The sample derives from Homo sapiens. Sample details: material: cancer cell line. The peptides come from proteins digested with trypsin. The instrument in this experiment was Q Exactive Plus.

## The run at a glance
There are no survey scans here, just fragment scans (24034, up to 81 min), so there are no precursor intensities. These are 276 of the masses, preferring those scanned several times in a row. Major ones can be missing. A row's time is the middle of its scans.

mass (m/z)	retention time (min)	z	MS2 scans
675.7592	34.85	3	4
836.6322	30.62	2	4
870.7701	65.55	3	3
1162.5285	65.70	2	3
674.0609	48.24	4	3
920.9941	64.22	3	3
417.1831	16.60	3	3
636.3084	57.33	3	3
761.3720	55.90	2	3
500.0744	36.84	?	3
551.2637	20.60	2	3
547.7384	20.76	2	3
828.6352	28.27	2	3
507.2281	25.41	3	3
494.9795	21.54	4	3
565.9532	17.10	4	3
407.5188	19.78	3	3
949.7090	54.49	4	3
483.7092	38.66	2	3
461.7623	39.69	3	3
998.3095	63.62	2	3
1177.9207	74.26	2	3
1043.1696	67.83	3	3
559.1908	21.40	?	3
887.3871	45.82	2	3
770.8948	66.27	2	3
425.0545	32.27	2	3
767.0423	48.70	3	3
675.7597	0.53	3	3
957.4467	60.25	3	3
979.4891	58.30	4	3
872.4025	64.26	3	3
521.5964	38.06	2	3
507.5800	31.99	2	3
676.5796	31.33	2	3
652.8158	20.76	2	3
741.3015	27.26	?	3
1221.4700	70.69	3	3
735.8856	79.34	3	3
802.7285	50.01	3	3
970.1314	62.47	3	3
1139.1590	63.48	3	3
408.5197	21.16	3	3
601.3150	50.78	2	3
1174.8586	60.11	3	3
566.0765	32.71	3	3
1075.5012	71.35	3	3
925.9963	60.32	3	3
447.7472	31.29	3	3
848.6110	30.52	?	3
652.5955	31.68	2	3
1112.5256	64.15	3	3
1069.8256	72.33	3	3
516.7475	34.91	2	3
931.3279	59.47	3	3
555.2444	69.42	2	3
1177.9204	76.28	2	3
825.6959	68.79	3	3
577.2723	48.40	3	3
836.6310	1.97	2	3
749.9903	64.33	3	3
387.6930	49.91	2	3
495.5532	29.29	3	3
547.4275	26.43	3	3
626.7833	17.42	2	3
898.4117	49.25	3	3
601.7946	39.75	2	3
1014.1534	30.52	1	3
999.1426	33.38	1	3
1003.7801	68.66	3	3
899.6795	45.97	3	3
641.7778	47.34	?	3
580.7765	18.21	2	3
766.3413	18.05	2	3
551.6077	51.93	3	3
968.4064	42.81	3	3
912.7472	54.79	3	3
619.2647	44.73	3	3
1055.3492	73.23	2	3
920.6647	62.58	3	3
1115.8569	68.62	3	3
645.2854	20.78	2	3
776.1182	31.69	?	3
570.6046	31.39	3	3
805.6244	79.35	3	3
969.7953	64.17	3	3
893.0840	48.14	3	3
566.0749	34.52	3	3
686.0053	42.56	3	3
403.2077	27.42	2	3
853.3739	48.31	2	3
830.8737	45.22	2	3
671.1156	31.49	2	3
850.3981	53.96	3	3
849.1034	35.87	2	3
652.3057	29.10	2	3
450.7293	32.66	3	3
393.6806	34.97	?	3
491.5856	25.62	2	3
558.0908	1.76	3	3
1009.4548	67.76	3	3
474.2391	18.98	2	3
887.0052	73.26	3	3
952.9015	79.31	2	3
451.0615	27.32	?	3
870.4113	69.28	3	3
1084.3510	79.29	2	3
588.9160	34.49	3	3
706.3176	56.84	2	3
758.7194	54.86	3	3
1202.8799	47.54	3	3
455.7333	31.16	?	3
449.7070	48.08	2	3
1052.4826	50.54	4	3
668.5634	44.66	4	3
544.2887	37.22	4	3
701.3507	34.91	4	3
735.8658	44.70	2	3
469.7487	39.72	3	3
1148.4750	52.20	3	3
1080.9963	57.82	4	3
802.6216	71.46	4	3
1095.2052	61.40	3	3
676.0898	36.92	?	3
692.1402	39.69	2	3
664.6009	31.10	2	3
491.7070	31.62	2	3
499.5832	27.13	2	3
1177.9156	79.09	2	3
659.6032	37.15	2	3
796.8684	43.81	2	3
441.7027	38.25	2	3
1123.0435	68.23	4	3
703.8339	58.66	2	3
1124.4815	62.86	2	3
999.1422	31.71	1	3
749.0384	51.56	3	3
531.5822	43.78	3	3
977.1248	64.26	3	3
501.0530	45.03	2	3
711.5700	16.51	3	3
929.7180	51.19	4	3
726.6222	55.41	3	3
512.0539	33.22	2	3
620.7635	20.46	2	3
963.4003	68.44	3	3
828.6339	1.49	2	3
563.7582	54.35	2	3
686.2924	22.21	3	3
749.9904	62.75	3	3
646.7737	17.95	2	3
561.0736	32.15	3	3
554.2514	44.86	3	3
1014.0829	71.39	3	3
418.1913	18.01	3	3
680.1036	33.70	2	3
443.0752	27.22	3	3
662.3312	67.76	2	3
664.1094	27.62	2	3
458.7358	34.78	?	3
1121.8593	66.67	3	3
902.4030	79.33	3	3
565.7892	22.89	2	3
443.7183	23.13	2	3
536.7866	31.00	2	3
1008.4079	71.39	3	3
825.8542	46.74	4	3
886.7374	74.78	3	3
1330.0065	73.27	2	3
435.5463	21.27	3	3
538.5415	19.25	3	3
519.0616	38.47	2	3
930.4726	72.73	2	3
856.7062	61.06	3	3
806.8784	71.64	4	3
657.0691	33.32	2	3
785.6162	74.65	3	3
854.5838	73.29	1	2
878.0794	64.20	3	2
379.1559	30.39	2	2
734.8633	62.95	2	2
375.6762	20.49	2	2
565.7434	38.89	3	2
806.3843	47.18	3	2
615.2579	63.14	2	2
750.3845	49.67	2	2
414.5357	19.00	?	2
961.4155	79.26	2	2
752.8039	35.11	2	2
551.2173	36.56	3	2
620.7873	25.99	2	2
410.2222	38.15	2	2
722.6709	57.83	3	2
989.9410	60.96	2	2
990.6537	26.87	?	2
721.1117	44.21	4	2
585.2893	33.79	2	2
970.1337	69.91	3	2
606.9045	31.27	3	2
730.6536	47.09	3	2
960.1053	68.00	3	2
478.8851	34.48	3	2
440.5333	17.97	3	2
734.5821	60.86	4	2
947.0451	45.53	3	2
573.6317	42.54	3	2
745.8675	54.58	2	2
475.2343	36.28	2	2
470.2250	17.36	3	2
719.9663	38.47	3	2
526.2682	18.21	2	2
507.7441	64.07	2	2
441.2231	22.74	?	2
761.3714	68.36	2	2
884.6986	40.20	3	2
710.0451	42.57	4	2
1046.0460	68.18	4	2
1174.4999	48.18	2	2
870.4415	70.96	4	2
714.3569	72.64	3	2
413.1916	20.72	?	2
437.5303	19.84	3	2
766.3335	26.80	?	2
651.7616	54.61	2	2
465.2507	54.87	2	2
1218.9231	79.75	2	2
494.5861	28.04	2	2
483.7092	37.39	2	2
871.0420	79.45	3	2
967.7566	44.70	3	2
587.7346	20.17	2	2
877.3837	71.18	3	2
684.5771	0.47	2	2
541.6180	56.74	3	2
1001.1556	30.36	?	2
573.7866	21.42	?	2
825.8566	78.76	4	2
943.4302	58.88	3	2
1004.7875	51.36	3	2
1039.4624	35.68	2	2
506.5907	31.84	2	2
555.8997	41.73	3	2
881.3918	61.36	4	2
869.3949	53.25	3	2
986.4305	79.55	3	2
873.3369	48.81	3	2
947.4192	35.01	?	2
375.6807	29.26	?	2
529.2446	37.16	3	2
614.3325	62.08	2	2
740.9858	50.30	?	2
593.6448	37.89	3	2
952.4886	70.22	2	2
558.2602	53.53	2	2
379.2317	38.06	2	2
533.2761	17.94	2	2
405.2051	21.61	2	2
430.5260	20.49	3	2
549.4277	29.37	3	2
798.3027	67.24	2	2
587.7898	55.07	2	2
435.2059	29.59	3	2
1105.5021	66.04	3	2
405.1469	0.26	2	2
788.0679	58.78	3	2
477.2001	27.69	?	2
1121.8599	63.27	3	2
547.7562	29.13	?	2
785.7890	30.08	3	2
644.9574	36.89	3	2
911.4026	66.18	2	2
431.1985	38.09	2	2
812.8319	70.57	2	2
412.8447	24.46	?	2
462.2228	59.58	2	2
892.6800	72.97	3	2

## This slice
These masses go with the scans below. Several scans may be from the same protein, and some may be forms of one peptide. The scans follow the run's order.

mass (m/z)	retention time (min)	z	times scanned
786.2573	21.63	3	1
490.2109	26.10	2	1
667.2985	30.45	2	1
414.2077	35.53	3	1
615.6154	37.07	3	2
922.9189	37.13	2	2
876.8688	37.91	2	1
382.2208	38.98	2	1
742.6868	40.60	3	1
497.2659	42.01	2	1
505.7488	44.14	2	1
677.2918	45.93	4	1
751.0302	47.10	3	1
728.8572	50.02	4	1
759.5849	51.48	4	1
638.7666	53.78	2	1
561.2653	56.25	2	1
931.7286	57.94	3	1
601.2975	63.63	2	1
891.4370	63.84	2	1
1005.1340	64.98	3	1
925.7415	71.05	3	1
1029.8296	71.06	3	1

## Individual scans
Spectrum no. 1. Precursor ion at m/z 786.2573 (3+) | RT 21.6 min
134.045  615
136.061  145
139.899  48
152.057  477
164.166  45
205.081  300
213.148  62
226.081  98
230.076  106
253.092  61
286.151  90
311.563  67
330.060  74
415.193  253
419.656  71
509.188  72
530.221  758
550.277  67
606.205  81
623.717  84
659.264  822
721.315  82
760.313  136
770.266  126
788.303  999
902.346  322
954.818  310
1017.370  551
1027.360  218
Leading candidate: REEDEENDNDNES[Phospho]DHDEAD [firm, 99%]
Peak annotations: {"y(1)": 134.045, "y(2)": 205.081, "internal ND": 230.076, "internal DH": 253.092, "b(2)": 286.151, "b(3)": 415.193, "b(8)²⁺": 509.188, "b(4)": 530.221, "b(10)²⁺": 623.717, "b(5)": 659.264, "a(6)": 760.313, "y(7)-H3PO4": 770.266, "b(6)": 788.303, "b(7)": 902.346, "b(15)²⁺": 954.818, "b(8)": 1017.370}

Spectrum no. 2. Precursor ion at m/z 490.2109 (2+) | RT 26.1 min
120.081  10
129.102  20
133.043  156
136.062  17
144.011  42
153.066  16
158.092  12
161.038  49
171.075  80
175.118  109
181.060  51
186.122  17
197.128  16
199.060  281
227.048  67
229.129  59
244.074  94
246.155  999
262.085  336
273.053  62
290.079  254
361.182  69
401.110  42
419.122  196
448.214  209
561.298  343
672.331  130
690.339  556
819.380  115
Leading candidate: C[Carbamidomethyl]EESGLER [firm, 98%]
Peak annotations: {"a(1)": 133.043, "y(1)-NH3": 158.092, "y(1)": 175.118, "a(2)": 262.085, "b(2)": 290.079, "b(3)-H2O": 401.110, "b(3)": 419.122, "y(5)": 561.298, "y(6)-H2O": 672.331, "y(6)": 690.339, "y(7)": 819.380}

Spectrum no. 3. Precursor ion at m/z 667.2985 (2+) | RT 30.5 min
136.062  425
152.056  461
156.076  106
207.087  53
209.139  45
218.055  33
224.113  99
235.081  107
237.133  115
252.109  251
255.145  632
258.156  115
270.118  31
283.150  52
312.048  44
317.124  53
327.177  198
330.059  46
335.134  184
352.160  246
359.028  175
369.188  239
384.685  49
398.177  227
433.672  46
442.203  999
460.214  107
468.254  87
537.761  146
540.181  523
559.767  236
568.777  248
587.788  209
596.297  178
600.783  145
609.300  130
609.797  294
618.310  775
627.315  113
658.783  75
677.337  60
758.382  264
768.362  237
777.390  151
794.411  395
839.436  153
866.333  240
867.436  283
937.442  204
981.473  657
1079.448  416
Leading candidate: RTS[Phospho]DPSAAVNHV [good, 95%]; or RT[Phospho]SDPSAAVNHV [speculative, 5%]
The peaks do not settle the modification site.
Peak annotations (best match): {"internal NH-CO": 224.113, "y(2)-H2O": 237.133, "internal NH": 252.109, "y(2)": 255.145, "b(2)": 258.156, "b(3)-H3PO4": 327.177, "y(3)-NH3": 352.160, "y(3)": 369.188, "b(8)-H3PO4²⁺": 384.685, "b(8)²⁺": 433.672, "b(4)-H3PO4": 442.203, "y(4)": 468.254, "b(4)": 540.181, "b(11)-H3PO4²⁺": 559.767, "prec-H3PO4²⁺": 618.310, "prec-NH3²⁺": 658.783, "b(8)-H3PO4": 768.362, "y(8)-NH3": 777.390, "y(8)": 794.411, "b(8)": 866.333, "b(9)-H3PO4": 867.436, "b(10)-H3PO4": 981.473, "b(10)": 1079.448}

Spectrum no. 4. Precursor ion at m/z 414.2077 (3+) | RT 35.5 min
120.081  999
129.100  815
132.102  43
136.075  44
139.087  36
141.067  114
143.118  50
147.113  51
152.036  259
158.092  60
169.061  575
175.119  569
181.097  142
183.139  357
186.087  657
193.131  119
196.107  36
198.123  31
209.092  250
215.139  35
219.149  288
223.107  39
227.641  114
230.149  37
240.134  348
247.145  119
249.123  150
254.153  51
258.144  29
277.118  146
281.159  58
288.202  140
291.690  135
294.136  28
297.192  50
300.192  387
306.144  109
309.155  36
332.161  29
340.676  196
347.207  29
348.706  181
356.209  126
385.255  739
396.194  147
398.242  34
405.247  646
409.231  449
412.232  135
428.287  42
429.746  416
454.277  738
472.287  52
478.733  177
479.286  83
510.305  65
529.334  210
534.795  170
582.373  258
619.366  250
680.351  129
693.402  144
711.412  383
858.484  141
Leading candidate: GQVFEKS[Phospho]PLR [firm, 99%]
Peak annotations: {"Imm-F": 120.081, "a(2)": 158.092, "b(2)-NH3": 169.061, "y(1)": 175.119, "b(2)": 186.087, "y(3)²⁺": 193.131, "internal VF-CO": 219.149, "y(4)-H3PO4²⁺": 227.641, "internal EK-CO": 230.149, "internal EK-H2O": 240.134, "internal VF": 247.145, "internal FE-CO": 249.123, "internal EK": 258.144, "internal FE": 277.118, "y(2)": 288.202, "y(5)-H3PO4²⁺": 291.690, "y(5)-NH3²⁺": 332.161, "y(5)²⁺": 340.676, "y(6)-H3PO4²⁺": 356.209, "y(3)": 385.255, "y(6)-H2O²⁺": 396.194, "y(7)-H3PO4²⁺": 429.746, "y(4)-H3PO4": 454.277, "y(7)²⁺": 478.733, "y(5)-H3PO4": 582.373, "y(5)": 680.351, "y(6)-H3PO4": 711.412, "y(7)-H3PO4": 858.484}

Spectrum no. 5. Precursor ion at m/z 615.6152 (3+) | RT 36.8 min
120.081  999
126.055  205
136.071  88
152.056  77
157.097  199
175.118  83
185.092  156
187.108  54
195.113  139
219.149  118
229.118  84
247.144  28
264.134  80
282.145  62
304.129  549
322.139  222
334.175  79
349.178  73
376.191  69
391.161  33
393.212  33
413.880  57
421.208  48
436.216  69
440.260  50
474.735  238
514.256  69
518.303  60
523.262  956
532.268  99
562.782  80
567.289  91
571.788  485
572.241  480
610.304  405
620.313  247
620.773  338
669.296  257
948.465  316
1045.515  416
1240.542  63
Leading candidate: SSFVSPPPPTAS[Phospho]PHSNR [good, 85%]; or SSFVSPPPPT[Phospho]ASPHSNR [speculative, 10%]
The peaks do not settle the modification site.
Peak annotations (best match): {"Imm-F": 120.081, "internal SP-CO": 157.097, "y(1)": 175.118, "internal SP": 185.092, "internal VS": 187.108, "internal PP": 195.113, "internal FV-CO": 219.149, "internal FV": 247.144, "internal SPP-H2O": 264.134, "internal SPP": 282.145, "b(3)-H2O": 304.129, "b(3)": 322.139, "internal SFV": 334.175, "y(3)": 376.191, "a(4)": 393.212, "b(4)": 421.208, "y(9)-H3PO4²⁺": 474.735, "y(10)-H3PO4²⁺": 523.262, "y(11)-H3PO4²⁺": 571.788, "y(10)²⁺": 572.241, "y(5)": 610.304, "y(12)-H3PO4²⁺": 620.313, "y(11)²⁺": 620.773, "y(12)²⁺": 669.296, "y(9)-H3PO4": 948.465, "y(10)-H3PO4": 1045.515, "y(11)": 1240.542}

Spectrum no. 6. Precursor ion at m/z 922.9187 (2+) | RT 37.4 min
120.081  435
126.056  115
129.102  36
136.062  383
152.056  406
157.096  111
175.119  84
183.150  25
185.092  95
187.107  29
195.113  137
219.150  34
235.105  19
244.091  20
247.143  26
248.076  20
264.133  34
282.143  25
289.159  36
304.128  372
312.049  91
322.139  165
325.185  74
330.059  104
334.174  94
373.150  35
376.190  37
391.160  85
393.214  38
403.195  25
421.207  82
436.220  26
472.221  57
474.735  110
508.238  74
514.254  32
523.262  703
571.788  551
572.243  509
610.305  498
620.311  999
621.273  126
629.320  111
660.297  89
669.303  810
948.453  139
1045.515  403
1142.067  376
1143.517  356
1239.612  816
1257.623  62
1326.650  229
Same neutral mass as scan 5, in a different charge state. The peaks in common include scan 5's b(3), b(4), y(1), y(3), y(5), y(10)²⁺ and y(12)²⁺.
Leading candidate: SSFVSPPPPTAS[Phospho]PHSNR [fair, 80%]
Peak annotations: {"Imm-F": 120.081, "internal SP-CO": 157.096, "y(1)": 175.119, "internal SP": 185.092, "internal VS": 187.107, "internal PP": 195.113, "internal FV-CO": 219.150, "internal SF": 235.105, "internal FV": 247.143, "internal SPP-H2O": 264.133, "internal SPP": 282.143, "y(2)": 289.159, "b(3)-H2O": 304.128, "b(3)": 322.139, "internal SFV": 334.174, "y(3)": 376.190, "a(4)": 393.214, "b(4)-H2O": 403.195, "b(4)": 421.207, "y(9)-H3PO4²⁺": 474.735, "b(5)": 508.238, "y(10)-H3PO4²⁺": 523.262, "y(11)-H3PO4²⁺": 571.788, "y(10)²⁺": 572.243, "y(5)": 610.305, "y(12)-H3PO4²⁺": 620.311, "y(12)-H2O²⁺": 660.297, "y(12)²⁺": 669.303, "y(10)-H3PO4": 1045.515, "y(12)-H3PO4": 1239.612, "y(13)-H3PO4": 1326.650}

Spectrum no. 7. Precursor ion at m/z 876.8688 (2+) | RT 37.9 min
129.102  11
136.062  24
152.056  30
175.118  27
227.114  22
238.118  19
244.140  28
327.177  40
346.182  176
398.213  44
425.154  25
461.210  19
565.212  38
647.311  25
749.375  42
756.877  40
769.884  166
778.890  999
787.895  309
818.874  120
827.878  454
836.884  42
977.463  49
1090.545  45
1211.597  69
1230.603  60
Leading candidate: SRT[Phospho]AS[Phospho]LTSAASVDGNR [good, 95%]
Peak annotations: {"y(1)": 175.118, "b(2)-NH3": 227.114, "b(2)": 244.140, "b(3)-H3PO4": 327.177, "y(3)": 346.182, "b(4)-H3PO4": 398.213, "b(3)": 425.154, "y(4)": 461.210, "b(5)-H3PO4": 565.212, "y(6)": 647.311, "prec-H3PO4²⁺": 827.878, "y(10)": 977.463, "y(11)": 1090.545, "y(13)-H3PO4": 1230.603}

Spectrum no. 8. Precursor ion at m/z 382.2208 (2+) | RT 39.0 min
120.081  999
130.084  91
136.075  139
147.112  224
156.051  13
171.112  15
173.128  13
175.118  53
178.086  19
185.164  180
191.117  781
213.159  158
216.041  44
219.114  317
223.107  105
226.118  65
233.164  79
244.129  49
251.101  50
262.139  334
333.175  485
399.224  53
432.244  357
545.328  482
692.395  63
Leading candidate: AFLVADK [firm, 99%]
Peak annotations: {"Imm-F": 120.081, "y(1)-NH3": 130.084, "y(1)": 147.112, "internal VA": 171.112, "internal LV-CO": 185.164, "a(2)": 191.117, "internal LV": 213.159, "b(2)": 219.114, "y(2)-H2O": 244.129, "y(2)": 262.139, "y(3)": 333.175, "internal LVAD": 399.224, "y(4)": 432.244, "y(5)": 545.328, "y(6)": 692.395}

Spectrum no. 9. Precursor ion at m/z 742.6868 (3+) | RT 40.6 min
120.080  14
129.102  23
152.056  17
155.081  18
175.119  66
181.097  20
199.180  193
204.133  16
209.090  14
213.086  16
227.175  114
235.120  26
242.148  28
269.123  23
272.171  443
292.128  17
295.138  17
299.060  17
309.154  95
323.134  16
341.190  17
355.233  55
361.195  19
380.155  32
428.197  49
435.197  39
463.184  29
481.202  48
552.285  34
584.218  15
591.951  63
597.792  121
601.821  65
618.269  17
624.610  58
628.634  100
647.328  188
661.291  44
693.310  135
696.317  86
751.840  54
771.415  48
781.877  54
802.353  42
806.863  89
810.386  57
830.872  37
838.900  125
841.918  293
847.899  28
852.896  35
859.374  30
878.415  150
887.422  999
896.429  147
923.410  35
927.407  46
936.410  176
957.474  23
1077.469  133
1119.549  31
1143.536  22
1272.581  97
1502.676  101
Leading candidate: LLQPGGGPDVGTGAPRPGC[Carbamidomethyl]S[Phospho]PR [firm, 98%]
Peak annotations: {"internal PG": 155.081, "y(1)": 175.119, "a(2)": 199.180, "internal PD": 213.086, "b(2)": 227.175, "internal LQ": 242.148, "internal PGGG": 269.123, "y(2)": 272.171, "y(3)-H3PO4": 341.190, "b(3)": 355.233, "internal PGGGPD": 481.202, "y(12)-H3PO4²⁺": 597.792, "y(11)²⁺": 618.269, "y(19)³⁺": 624.610, "y(13)-H3PO4²⁺": 647.328, "y(13)²⁺": 696.317, "y(16)-H3PO4²⁺": 781.877, "y(15)²⁺": 802.353, "y(17)-H3PO4²⁺": 810.386, "y(16)²⁺": 830.872, "y(18)-H3PO4²⁺": 838.900, "y(17)²⁺": 859.374, "y(19)-H3PO4²⁺": 887.422, "y(19)-H2O²⁺": 927.407, "y(19)²⁺": 936.410, "y(9)": 1077.469}

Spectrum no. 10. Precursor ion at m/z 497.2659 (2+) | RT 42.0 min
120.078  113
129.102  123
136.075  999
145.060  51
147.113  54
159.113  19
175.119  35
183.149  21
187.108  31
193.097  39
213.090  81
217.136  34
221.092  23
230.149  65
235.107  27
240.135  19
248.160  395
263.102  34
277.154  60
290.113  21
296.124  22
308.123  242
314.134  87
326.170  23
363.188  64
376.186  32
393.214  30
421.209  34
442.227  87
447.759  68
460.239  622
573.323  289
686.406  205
Leading candidate: SGYLLPDTK [firm, 99%]
Peak annotations: {"y(1)-H2O": 129.102, "Imm-Y": 136.075, "b(2)": 145.060, "y(1)": 147.113, "internal GY-CO": 193.097, "internal GY": 221.092, "y(2)-H2O": 230.149, "y(2)": 248.160, "internal YL": 277.154, "b(3)-H2O": 290.113, "internal PDT-H2O": 296.124, "b(3)": 308.123, "internal PDT": 314.134, "internal LPD": 326.170, "y(3)": 363.188, "a(4)": 393.214, "b(4)": 421.209, "y(4)-H2O": 442.227, "y(4)": 460.239, "y(5)": 573.323, "y(6)": 686.406}

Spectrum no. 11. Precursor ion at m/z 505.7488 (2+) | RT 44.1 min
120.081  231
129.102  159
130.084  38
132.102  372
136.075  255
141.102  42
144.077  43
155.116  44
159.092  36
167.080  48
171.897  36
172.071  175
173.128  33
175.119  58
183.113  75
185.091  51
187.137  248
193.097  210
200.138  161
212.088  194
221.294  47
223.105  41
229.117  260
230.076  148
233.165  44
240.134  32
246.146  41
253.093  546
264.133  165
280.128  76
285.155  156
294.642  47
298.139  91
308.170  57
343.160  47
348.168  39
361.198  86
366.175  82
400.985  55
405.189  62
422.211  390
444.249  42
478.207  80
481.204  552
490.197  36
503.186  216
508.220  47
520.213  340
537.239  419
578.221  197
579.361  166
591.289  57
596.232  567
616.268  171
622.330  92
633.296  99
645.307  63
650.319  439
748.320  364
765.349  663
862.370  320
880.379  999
Leading candidate: NGIHDLDNI [firm, 99%]
Peak annotations: {"y(1)": 132.102, "a(2)": 144.077, "b(2)": 172.071, "y(2)-NH3": 229.117, "y(2)": 246.146, "b(3)": 285.155, "internal GIH": 308.170, "y(3)-H2O": 343.160, "internal IHD": 366.175, "b(4)-NH3": 405.189, "b(4)": 422.211, "internal HDLD": 481.204, "b(5)-NH3": 520.213, "b(5)": 537.239, "a(6)": 622.330, "b(6)-NH3": 633.296, "b(6)": 650.319, "b(7)-NH3": 748.320, "b(7)": 765.349, "b(8)-NH3": 862.370}

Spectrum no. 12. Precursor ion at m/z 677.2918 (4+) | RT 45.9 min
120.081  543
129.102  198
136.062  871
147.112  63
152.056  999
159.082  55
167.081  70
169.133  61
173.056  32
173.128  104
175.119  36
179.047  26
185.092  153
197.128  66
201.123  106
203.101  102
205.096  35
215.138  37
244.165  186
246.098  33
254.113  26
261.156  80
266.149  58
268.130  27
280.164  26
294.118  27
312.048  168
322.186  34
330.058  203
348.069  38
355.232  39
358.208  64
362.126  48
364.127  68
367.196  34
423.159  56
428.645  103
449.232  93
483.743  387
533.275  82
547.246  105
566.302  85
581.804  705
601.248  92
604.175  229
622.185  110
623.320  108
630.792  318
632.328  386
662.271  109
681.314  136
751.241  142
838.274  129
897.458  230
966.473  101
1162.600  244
Leading candidate: HS[Phospho]SETFSSTTTVTPVS[Phospho]PSFAHNPK [fair, 70%]; or HSS[Phospho]ETFSSTTTVTPVS[Phospho]PSFAHNPK [speculative, 25%]
The peaks do not settle the modification site.
Peak annotations (best match): {"Imm-F": 120.081, "y(1)-H2O": 129.102, "y(1)": 147.112, "internal PS-H2O": 167.081, "internal PV-CO": 169.133, "internal TV-CO": 173.128, "internal PS": 185.092, "internal PV": 197.128, "internal TV": 201.123, "internal TT": 203.101, "y(2)": 244.165, "b(3)-H3PO4": 294.118, "y(3)": 358.208, "internal PVS[Phospho]": 364.127, "b(4)-H3PO4": 423.159, "b(7)²⁺": 428.645, "y(8)²⁺": 449.232, "y(9)-H3PO4²⁺": 483.743, "y(10)-H3PO4²⁺": 533.275, "y(5)": 566.302, "y(11)-H3PO4²⁺": 581.804, "b(5)-H2O": 604.175, "b(5)": 622.185, "y(11)²⁺": 630.792, "y(12)-H3PO4²⁺": 632.328, "y(12)²⁺": 681.314, "b(6)-H2O": 751.241, "b(7)-H2O": 838.274, "y(8)": 897.458, "y(9)-H3PO4": 966.473, "y(11)-H3PO4": 1162.600}

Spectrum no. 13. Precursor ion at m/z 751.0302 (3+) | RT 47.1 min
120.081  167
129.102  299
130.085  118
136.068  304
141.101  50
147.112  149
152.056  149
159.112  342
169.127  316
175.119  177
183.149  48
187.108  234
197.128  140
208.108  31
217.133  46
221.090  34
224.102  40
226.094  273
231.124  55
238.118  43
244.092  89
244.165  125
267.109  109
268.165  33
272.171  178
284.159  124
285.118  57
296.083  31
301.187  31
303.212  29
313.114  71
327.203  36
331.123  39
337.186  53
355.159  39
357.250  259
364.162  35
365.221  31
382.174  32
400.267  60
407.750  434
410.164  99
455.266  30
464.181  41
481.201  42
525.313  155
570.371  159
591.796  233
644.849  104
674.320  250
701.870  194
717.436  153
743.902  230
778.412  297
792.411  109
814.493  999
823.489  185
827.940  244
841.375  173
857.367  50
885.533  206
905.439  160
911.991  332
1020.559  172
Leading candidate: ENSPAVS[Phospho]PTTNSTAPFGLKPR [firm, 99%]
Peak annotations: {"Imm-F": 120.081, "y(1)": 175.119, "b(2)": 244.092, "internal PAV": 268.165, "y(2)": 272.171, "b(3)-H2O": 313.114, "b(3)": 331.123, "y(3)": 400.267, "y(7)²⁺": 407.750, "b(4)-H2O": 410.164, "b(5)-H2O": 481.201, "y(5)": 570.371, "y(12)²⁺": 644.849, "y(6)": 717.436, "y(14)²⁺": 743.902, "y(15)-H3PO4²⁺": 778.412, "y(7)": 814.493, "y(16)-H3PO4²⁺": 827.940, "y(8)": 885.533, "y(18)-H3PO4²⁺": 911.991}

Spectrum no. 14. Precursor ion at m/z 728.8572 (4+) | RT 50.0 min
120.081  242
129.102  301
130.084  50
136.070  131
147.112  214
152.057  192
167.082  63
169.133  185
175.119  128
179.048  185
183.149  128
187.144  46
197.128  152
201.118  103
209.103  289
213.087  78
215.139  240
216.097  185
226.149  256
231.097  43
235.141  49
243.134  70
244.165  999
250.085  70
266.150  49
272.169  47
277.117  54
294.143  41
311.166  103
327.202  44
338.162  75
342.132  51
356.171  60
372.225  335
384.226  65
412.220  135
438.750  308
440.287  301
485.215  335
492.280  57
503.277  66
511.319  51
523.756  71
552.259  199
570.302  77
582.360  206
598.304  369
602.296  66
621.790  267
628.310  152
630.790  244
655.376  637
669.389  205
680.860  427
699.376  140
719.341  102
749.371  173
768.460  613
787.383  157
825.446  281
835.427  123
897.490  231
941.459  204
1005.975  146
Leading candidate: KGSVPLSSS[Phospho]PPATHFPDETEITNPVPK [fair, 70%]; or KGSVPLSS[Phospho]SPPATHFPDETEITNPVPK [speculative, 15%]
The peaks do not settle the modification site.
Peak annotations (best match): {"Imm-F": 120.081, "y(1)-H2O": 129.102, "y(1)-NH3": 130.084, "y(1)": 147.112, "b(5)²⁺": 235.141, "y(2)": 244.165, "internal PPA": 266.150, "internal PDE": 342.132, "b(4)": 372.225, "internal TNPV": 412.220, "y(4)": 440.287, "b(6)": 582.360, "y(6)": 655.376, "b(7)": 669.389, "y(7)": 768.460, "b(15)²⁺": 787.383, "b(9)-H3PO4": 825.446, "y(8)": 897.490}

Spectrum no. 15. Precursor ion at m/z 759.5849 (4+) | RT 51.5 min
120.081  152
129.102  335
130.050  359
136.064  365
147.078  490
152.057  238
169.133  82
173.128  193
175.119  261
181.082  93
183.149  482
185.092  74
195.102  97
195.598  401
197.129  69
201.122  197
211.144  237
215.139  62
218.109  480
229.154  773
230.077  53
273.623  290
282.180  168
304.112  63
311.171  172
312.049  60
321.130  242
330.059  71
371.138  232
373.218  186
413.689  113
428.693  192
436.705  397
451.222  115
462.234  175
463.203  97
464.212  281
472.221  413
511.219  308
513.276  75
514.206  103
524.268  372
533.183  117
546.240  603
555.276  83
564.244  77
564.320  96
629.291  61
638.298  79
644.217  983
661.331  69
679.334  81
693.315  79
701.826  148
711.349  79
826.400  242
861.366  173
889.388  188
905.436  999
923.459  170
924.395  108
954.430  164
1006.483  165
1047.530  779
Leading candidate: unassigned

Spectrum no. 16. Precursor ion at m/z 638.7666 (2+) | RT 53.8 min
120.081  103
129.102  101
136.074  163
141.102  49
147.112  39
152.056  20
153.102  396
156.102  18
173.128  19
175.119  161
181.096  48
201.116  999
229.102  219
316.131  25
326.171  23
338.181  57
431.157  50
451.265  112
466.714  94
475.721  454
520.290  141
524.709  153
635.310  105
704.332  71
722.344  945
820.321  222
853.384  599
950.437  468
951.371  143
Leading candidate: DIPMSDS[Phospho]LYR [firm, 98%]
Peak annotations: {"Imm-Y": 136.074, "y(1)": 175.119, "internal PMS": 316.131, "b(3)": 326.171, "y(2)": 338.181, "internal PMSD": 431.157, "y(3)": 451.265, "y(8)-H3PO4²⁺": 475.721, "y(4)-H3PO4": 520.290, "y(8)²⁺": 524.709, "y(5)-H3PO4": 635.310, "y(6)-H3PO4": 722.344, "y(6)": 820.321, "y(7)-H3PO4": 853.384, "y(8)-H3PO4": 950.437}

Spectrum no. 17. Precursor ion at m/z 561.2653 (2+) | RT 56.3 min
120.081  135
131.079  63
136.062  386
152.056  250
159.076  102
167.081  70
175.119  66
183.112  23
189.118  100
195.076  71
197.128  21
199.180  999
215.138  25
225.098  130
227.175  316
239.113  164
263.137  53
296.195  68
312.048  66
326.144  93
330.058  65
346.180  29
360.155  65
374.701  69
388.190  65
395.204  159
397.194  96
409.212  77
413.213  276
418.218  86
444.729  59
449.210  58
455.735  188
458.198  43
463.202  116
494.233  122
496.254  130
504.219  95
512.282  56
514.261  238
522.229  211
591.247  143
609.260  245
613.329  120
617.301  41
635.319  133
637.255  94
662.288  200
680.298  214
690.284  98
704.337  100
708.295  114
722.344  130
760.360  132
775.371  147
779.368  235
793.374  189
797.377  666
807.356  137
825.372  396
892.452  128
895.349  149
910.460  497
Leading candidate: ILS[Phospho]DVTHSAV [firm, 99%]
Peak annotations: {"internal SA": 159.076, "a(2)": 199.180, "internal HS": 225.098, "b(2)": 227.175, "internal TH": 239.113, "b(3)-H3PO4": 296.195, "internal THS": 326.144, "b(7)-H3PO4²⁺": 374.701, "y(4)-H2O": 395.204, "y(4)": 413.213, "b(8)-H3PO4²⁺": 418.218, "y(9)-H3PO4²⁺": 455.735, "b(8)-H2O²⁺": 458.198, "y(5)-H2O": 496.254, "y(5)": 514.261, "y(6)": 613.329, "y(8)-H3PO4": 797.377, "y(8)": 895.349, "y(9)-H3PO4": 910.460}

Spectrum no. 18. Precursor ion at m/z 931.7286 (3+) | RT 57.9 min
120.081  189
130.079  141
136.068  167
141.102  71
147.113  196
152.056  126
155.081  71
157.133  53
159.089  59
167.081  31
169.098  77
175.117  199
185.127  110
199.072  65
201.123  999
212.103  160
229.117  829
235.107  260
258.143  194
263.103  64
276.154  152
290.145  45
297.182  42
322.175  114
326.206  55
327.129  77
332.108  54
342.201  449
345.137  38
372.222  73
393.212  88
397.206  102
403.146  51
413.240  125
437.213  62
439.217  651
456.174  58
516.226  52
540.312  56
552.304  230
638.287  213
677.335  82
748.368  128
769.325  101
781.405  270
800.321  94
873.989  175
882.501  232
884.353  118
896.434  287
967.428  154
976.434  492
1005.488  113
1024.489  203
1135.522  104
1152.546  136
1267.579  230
Leading candidate: DILATDDPNFS[Phospho]QEDQQDTQIYEK [good, 95%]
Peak annotations: {"Imm-F": 120.081, "y(1)": 147.113, "internal LA-CO": 157.133, "internal LA": 185.127, "a(2)": 201.123, "internal PN": 212.103, "b(2)": 229.117, "y(2)-H2O": 258.143, "y(2)": 276.154, "internal DPN": 327.129, "internal TDD": 332.108, "b(3)": 342.201, "internal QDT": 345.137, "internal ATDD": 403.146, "b(4)": 413.240, "y(3)": 439.217, "y(4)": 552.304, "y(6)": 781.405, "y(7)": 896.434, "y(16)-H3PO4²⁺": 976.434, "y(8)": 1024.489, "y(9)-NH3": 1135.522, "y(9)": 1152.546, "y(10)": 1267.579}

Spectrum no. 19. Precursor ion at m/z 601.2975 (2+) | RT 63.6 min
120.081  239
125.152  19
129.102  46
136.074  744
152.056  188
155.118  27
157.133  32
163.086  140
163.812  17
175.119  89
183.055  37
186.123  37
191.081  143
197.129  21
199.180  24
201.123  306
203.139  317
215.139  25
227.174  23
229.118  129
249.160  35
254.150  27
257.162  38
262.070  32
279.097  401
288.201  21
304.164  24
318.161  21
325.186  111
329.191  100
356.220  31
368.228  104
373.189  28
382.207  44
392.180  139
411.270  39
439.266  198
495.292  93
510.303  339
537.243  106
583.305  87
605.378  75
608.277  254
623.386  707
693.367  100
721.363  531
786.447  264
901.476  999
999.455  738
Leading candidate: KGS[Phospho]LAALYDLA [firm, 99%]
Peak annotations: {"Imm-Y": 136.074, "b(2)": 186.123, "internal DL-CO": 201.123, "y(2)": 203.139, "internal DL": 229.118, "internal YD": 279.097, "b(4)-H3PO4": 368.228, "internal LYD": 392.180, "b(5)-H3PO4": 439.266, "b(6)-H3PO4": 510.303, "b(5)": 537.243, "b(6)": 608.277, "b(7)-H3PO4": 623.386, "a(7)": 693.367, "b(7)": 721.363, "b(8)-H3PO4": 786.447, "b(9)-H3PO4": 901.476, "b(9)": 999.455}

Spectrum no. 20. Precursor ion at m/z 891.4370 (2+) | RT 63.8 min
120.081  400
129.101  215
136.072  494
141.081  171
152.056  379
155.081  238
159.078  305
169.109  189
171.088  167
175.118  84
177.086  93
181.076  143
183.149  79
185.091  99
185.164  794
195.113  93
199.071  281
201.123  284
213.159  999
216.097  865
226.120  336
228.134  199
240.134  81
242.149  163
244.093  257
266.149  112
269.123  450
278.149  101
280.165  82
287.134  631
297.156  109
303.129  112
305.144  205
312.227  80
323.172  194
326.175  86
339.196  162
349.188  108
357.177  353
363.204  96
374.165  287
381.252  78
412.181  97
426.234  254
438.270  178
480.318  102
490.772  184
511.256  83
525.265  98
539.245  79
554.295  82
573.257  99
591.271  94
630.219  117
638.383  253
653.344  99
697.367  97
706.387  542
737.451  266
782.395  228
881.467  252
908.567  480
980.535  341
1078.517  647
Leading candidate: VIVGSLS[Phospho]VQDLQASQSA [fair, 80%]; or VIVGS[Phospho]LSVQDLQASQSA [speculative, 20%]
The peaks do not settle the modification site.
Peak annotations (best match): {"y(2)-H2O": 159.078, "y(2)": 177.086, "a(2)": 185.164, "b(2)": 213.159, "y(3)-H2O": 287.134, "internal SQS": 303.129, "y(3)": 305.144, "b(3)": 312.227, "internal QDL": 357.177, "y(4)-H2O": 374.165, "b(5)-H2O": 438.270, "y(6)-H2O": 573.257, "y(6)": 591.271, "b(7)-H3PO4": 638.383, "b(8)-H3PO4": 737.451, "b(10)-H3PO4": 980.535, "b(10)": 1078.517}

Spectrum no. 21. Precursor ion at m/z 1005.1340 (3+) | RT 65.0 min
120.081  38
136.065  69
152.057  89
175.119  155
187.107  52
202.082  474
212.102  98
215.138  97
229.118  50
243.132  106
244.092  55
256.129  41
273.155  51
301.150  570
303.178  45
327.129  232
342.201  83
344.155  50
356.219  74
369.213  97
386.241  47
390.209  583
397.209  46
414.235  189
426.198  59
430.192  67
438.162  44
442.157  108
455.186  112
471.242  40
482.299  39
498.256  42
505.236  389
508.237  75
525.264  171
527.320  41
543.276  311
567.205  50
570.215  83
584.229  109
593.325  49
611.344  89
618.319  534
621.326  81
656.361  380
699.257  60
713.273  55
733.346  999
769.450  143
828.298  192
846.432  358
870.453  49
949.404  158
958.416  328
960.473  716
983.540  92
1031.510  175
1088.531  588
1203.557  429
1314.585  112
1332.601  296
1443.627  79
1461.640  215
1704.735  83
Leading candidate: SNVIELLDVDPNDQEEDGANIDLDSQR [firm, 99%]
Peak annotations: {"y(1)": 175.119, "b(2)": 202.082, "internal PN": 212.102, "internal IE-CO": 215.138, "internal LD": 229.118, "internal IE": 243.132, "internal DQ": 244.092, "a(3)": 273.155, "b(3)": 301.150, "y(2)": 303.178, "internal DPN": 327.129, "internal VIE": 342.201, "internal IEL": 356.219, "a(4)": 386.241, "y(3)": 390.209, "b(4)-NH3": 397.209, "b(4)": 414.235, "internal VDPN": 426.198, "internal DPND": 442.157, "internal PNDQ": 455.186, "internal ELLD": 471.242, "y(4)": 505.236, "b(5)-H2O": 525.264, "b(5)": 543.276, "internal PNDQE": 584.229, "y(5)": 618.319, "b(6)": 656.361, "internal PNDQEE": 713.273, "y(6)": 733.346, "b(7)": 769.450, "y(7)": 846.432, "y(17)-H2O²⁺": 949.404, "y(17)²⁺": 958.416, "y(8)": 960.473, "b(9)": 983.540, "y(9)": 1031.510, "y(10)": 1088.531, "y(11)": 1203.557, "y(12)-H2O": 1314.585, "y(12)": 1332.601, "y(13)-H2O": 1443.627, "y(13)": 1461.640, "y(15)": 1704.735}

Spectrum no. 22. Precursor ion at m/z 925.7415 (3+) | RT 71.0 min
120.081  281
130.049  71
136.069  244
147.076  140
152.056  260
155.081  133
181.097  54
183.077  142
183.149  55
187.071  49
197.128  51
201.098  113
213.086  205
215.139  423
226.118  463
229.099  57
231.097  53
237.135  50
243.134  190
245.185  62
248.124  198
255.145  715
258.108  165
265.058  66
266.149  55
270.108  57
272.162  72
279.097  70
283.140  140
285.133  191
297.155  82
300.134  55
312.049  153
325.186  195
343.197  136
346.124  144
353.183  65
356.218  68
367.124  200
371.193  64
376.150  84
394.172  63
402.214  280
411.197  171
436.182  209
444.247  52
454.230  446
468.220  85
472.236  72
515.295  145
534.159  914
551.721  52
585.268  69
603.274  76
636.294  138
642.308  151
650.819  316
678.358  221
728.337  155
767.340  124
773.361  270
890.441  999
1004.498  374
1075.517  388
Leading candidate: EAGLTPS[Phospho]PGDPMAGGGPQANPDYLFHV [fair, 80%]; or EAGLT[Phospho]PSPGDPMAGGGPQANPDYLFHV [speculative, 10%]
The peaks do not settle the modification site.
Peak annotations (best match): {"Imm-F": 120.081, "internal PG": 155.081, "b(2)-H2O": 183.077, "internal LT-H2O": 197.128, "internal DP": 213.086, "internal LT": 215.139, "internal PQ": 226.118, "internal PM": 229.099, "y(2)-H2O": 237.135, "y(2)": 255.145, "b(3)": 258.108, "internal PS[Phospho]": 265.058, "internal PGD": 270.108, "internal GLT": 272.162, "internal DY": 279.097, "internal GPQ": 283.140, "internal FH": 285.133, "internal PQA": 297.155, "internal PMA": 300.134, "a(4)": 343.197, "b(4)-H2O": 353.183, "b(4)": 371.193, "internal PDY": 376.150, "y(3)": 402.214, "internal PQAN": 411.197, "a(5)": 444.247, "b(5)-H2O": 454.230, "b(5)": 472.236, "y(4)": 515.295, "internal PS[Phospho]PGD": 534.159, "y(11)-NH3²⁺": 642.308, "y(11)²⁺": 650.819, "y(5)": 678.358, "internal PDYLFH": 773.361, "y(7)": 890.441, "y(8)": 1004.498, "y(9)": 1075.517}

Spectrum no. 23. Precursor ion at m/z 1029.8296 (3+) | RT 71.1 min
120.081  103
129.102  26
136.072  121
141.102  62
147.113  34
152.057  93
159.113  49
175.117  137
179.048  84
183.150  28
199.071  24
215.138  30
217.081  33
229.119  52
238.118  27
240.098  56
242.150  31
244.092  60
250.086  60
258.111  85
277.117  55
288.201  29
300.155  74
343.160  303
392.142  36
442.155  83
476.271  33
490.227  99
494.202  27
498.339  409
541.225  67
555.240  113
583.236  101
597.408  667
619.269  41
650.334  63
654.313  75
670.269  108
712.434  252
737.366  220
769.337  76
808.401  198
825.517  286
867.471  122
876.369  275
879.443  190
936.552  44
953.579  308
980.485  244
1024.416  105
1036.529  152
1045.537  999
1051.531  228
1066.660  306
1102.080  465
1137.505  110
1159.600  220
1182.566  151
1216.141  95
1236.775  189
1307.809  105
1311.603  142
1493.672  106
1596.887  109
Leading candidate: VSSS[Phospho]SELDLPSGDHC[Carbamidomethyl]EAGLLQLDVPLLR [speculative, 30%]; or VS[Phospho]SSSELDLPSGDHC[Carbamidomethyl]EAGLLQLDVPLLR [speculative, 25%]; or VSS[Phospho]SSELDLPSGDHC[Carbamidomethyl]EAGLLQLDVPLLR [speculative, 25%]; or VSSSS[Phospho]ELDLPSGDHC[Carbamidomethyl]EAGLLQLDVPLLR [speculative, 15%]
The peaks do not settle the modification site.
Peak annotations (best match): {"a(2)": 159.113, "y(1)": 175.117, "internal SE-H2O": 199.071, "internal SE": 217.081, "internal LD": 229.119, "internal LQ": 242.150, "y(2)": 288.201, "b(4)-H3PO4": 343.160, "internal PSGDH": 494.202, "y(4)": 498.339, "y(5)": 597.408, "y(6)": 712.434, "y(7)": 825.517, "y(15)²⁺": 867.471, "y(8)-NH3": 936.552, "y(8)": 953.579, "y(19)-H2O²⁺": 1036.529, "y(19)²⁺": 1045.537, "y(9)": 1066.660, "y(20)²⁺": 1102.080, "y(21)²⁺": 1159.600, "y(22)²⁺": 1216.141, "y(11)": 1236.775, "y(12)": 1307.809, "y(14)": 1596.887}

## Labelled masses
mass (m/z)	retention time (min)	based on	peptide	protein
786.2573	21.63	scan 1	REEDEENDNDNES[Phospho]DHDEAD	CHRAC1
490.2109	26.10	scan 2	C[Carbamidomethyl]EESGLER	GPATCH8
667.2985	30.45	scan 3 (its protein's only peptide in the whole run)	RTS[Phospho]DPSAAVNHV (site uncertain)	ATL2 (rests on one peptide)
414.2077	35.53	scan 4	GQVFEKS[Phospho]PLR	RPL18A
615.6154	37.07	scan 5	SSFVSPPPPTAS[Phospho]PHSNR (site uncertain)	IRF2BP2
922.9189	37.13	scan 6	SSFVSPPPPTAS[Phospho]PHSNR (uncertain)	IRF2BP2, if the peptide is right
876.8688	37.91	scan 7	SRT[Phospho]AS[Phospho]LTSAASVDGNR	NDRG2
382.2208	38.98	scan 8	AFLVADK	HSP90B1
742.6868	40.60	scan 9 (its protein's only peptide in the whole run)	LLQPGGGPDVGTGAPRPGC[Carbamidomethyl]S[Phospho]PR	TOR4A (rests on one peptide)
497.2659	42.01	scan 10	SGYLLPDTK	HSP90B1
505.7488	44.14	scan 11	NGIHDLDNI	PSMB2
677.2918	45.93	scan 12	HS[Phospho]SETFSSTTTVTPVS[Phospho]PSFAHNPK (site uncertain)	IRS2
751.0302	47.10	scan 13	ENSPAVS[Phospho]PTTNSTAPFGLKPR	LRCH1
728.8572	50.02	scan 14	KGSVPLSSS[Phospho]PPATHFPDETEITNPVPK (site uncertain)	TOP2A
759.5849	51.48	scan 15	unknown	-
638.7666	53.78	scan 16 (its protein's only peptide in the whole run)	DIPMSDS[Phospho]LYR	RHEX (rests on one peptide)
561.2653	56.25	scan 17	ILS[Phospho]DVTHSAV	AAK1
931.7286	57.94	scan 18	DILATDDPNFS[Phospho]QEDQQDTQIYEK	MCM3
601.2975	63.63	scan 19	KGS[Phospho]LAALYDLA	NFRKB
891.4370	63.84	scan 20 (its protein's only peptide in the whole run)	VIVGSLS[Phospho]VQDLQASQSA (site uncertain)	SLC39A14 (rests on one peptide)
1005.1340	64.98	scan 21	SNVIELLDVDPNDQEEDGANIDLDSQR	PSMC3
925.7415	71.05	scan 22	EAGLTPS[Phospho]PGDPMAGGGPQANPDYLFHV (site uncertain)	RAB44
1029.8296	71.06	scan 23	VSSS[Phospho]SELDLPSGDHC[Carbamidomethyl]EAGLLQLDVPLLR (site uncertain)	MYO18A

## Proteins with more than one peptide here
- Scans 8 and 10: 2 peptides of Endoplasmin (HSP90B1, P14625). These scans cover residues 202-208 and 725-733 of its 803 residues.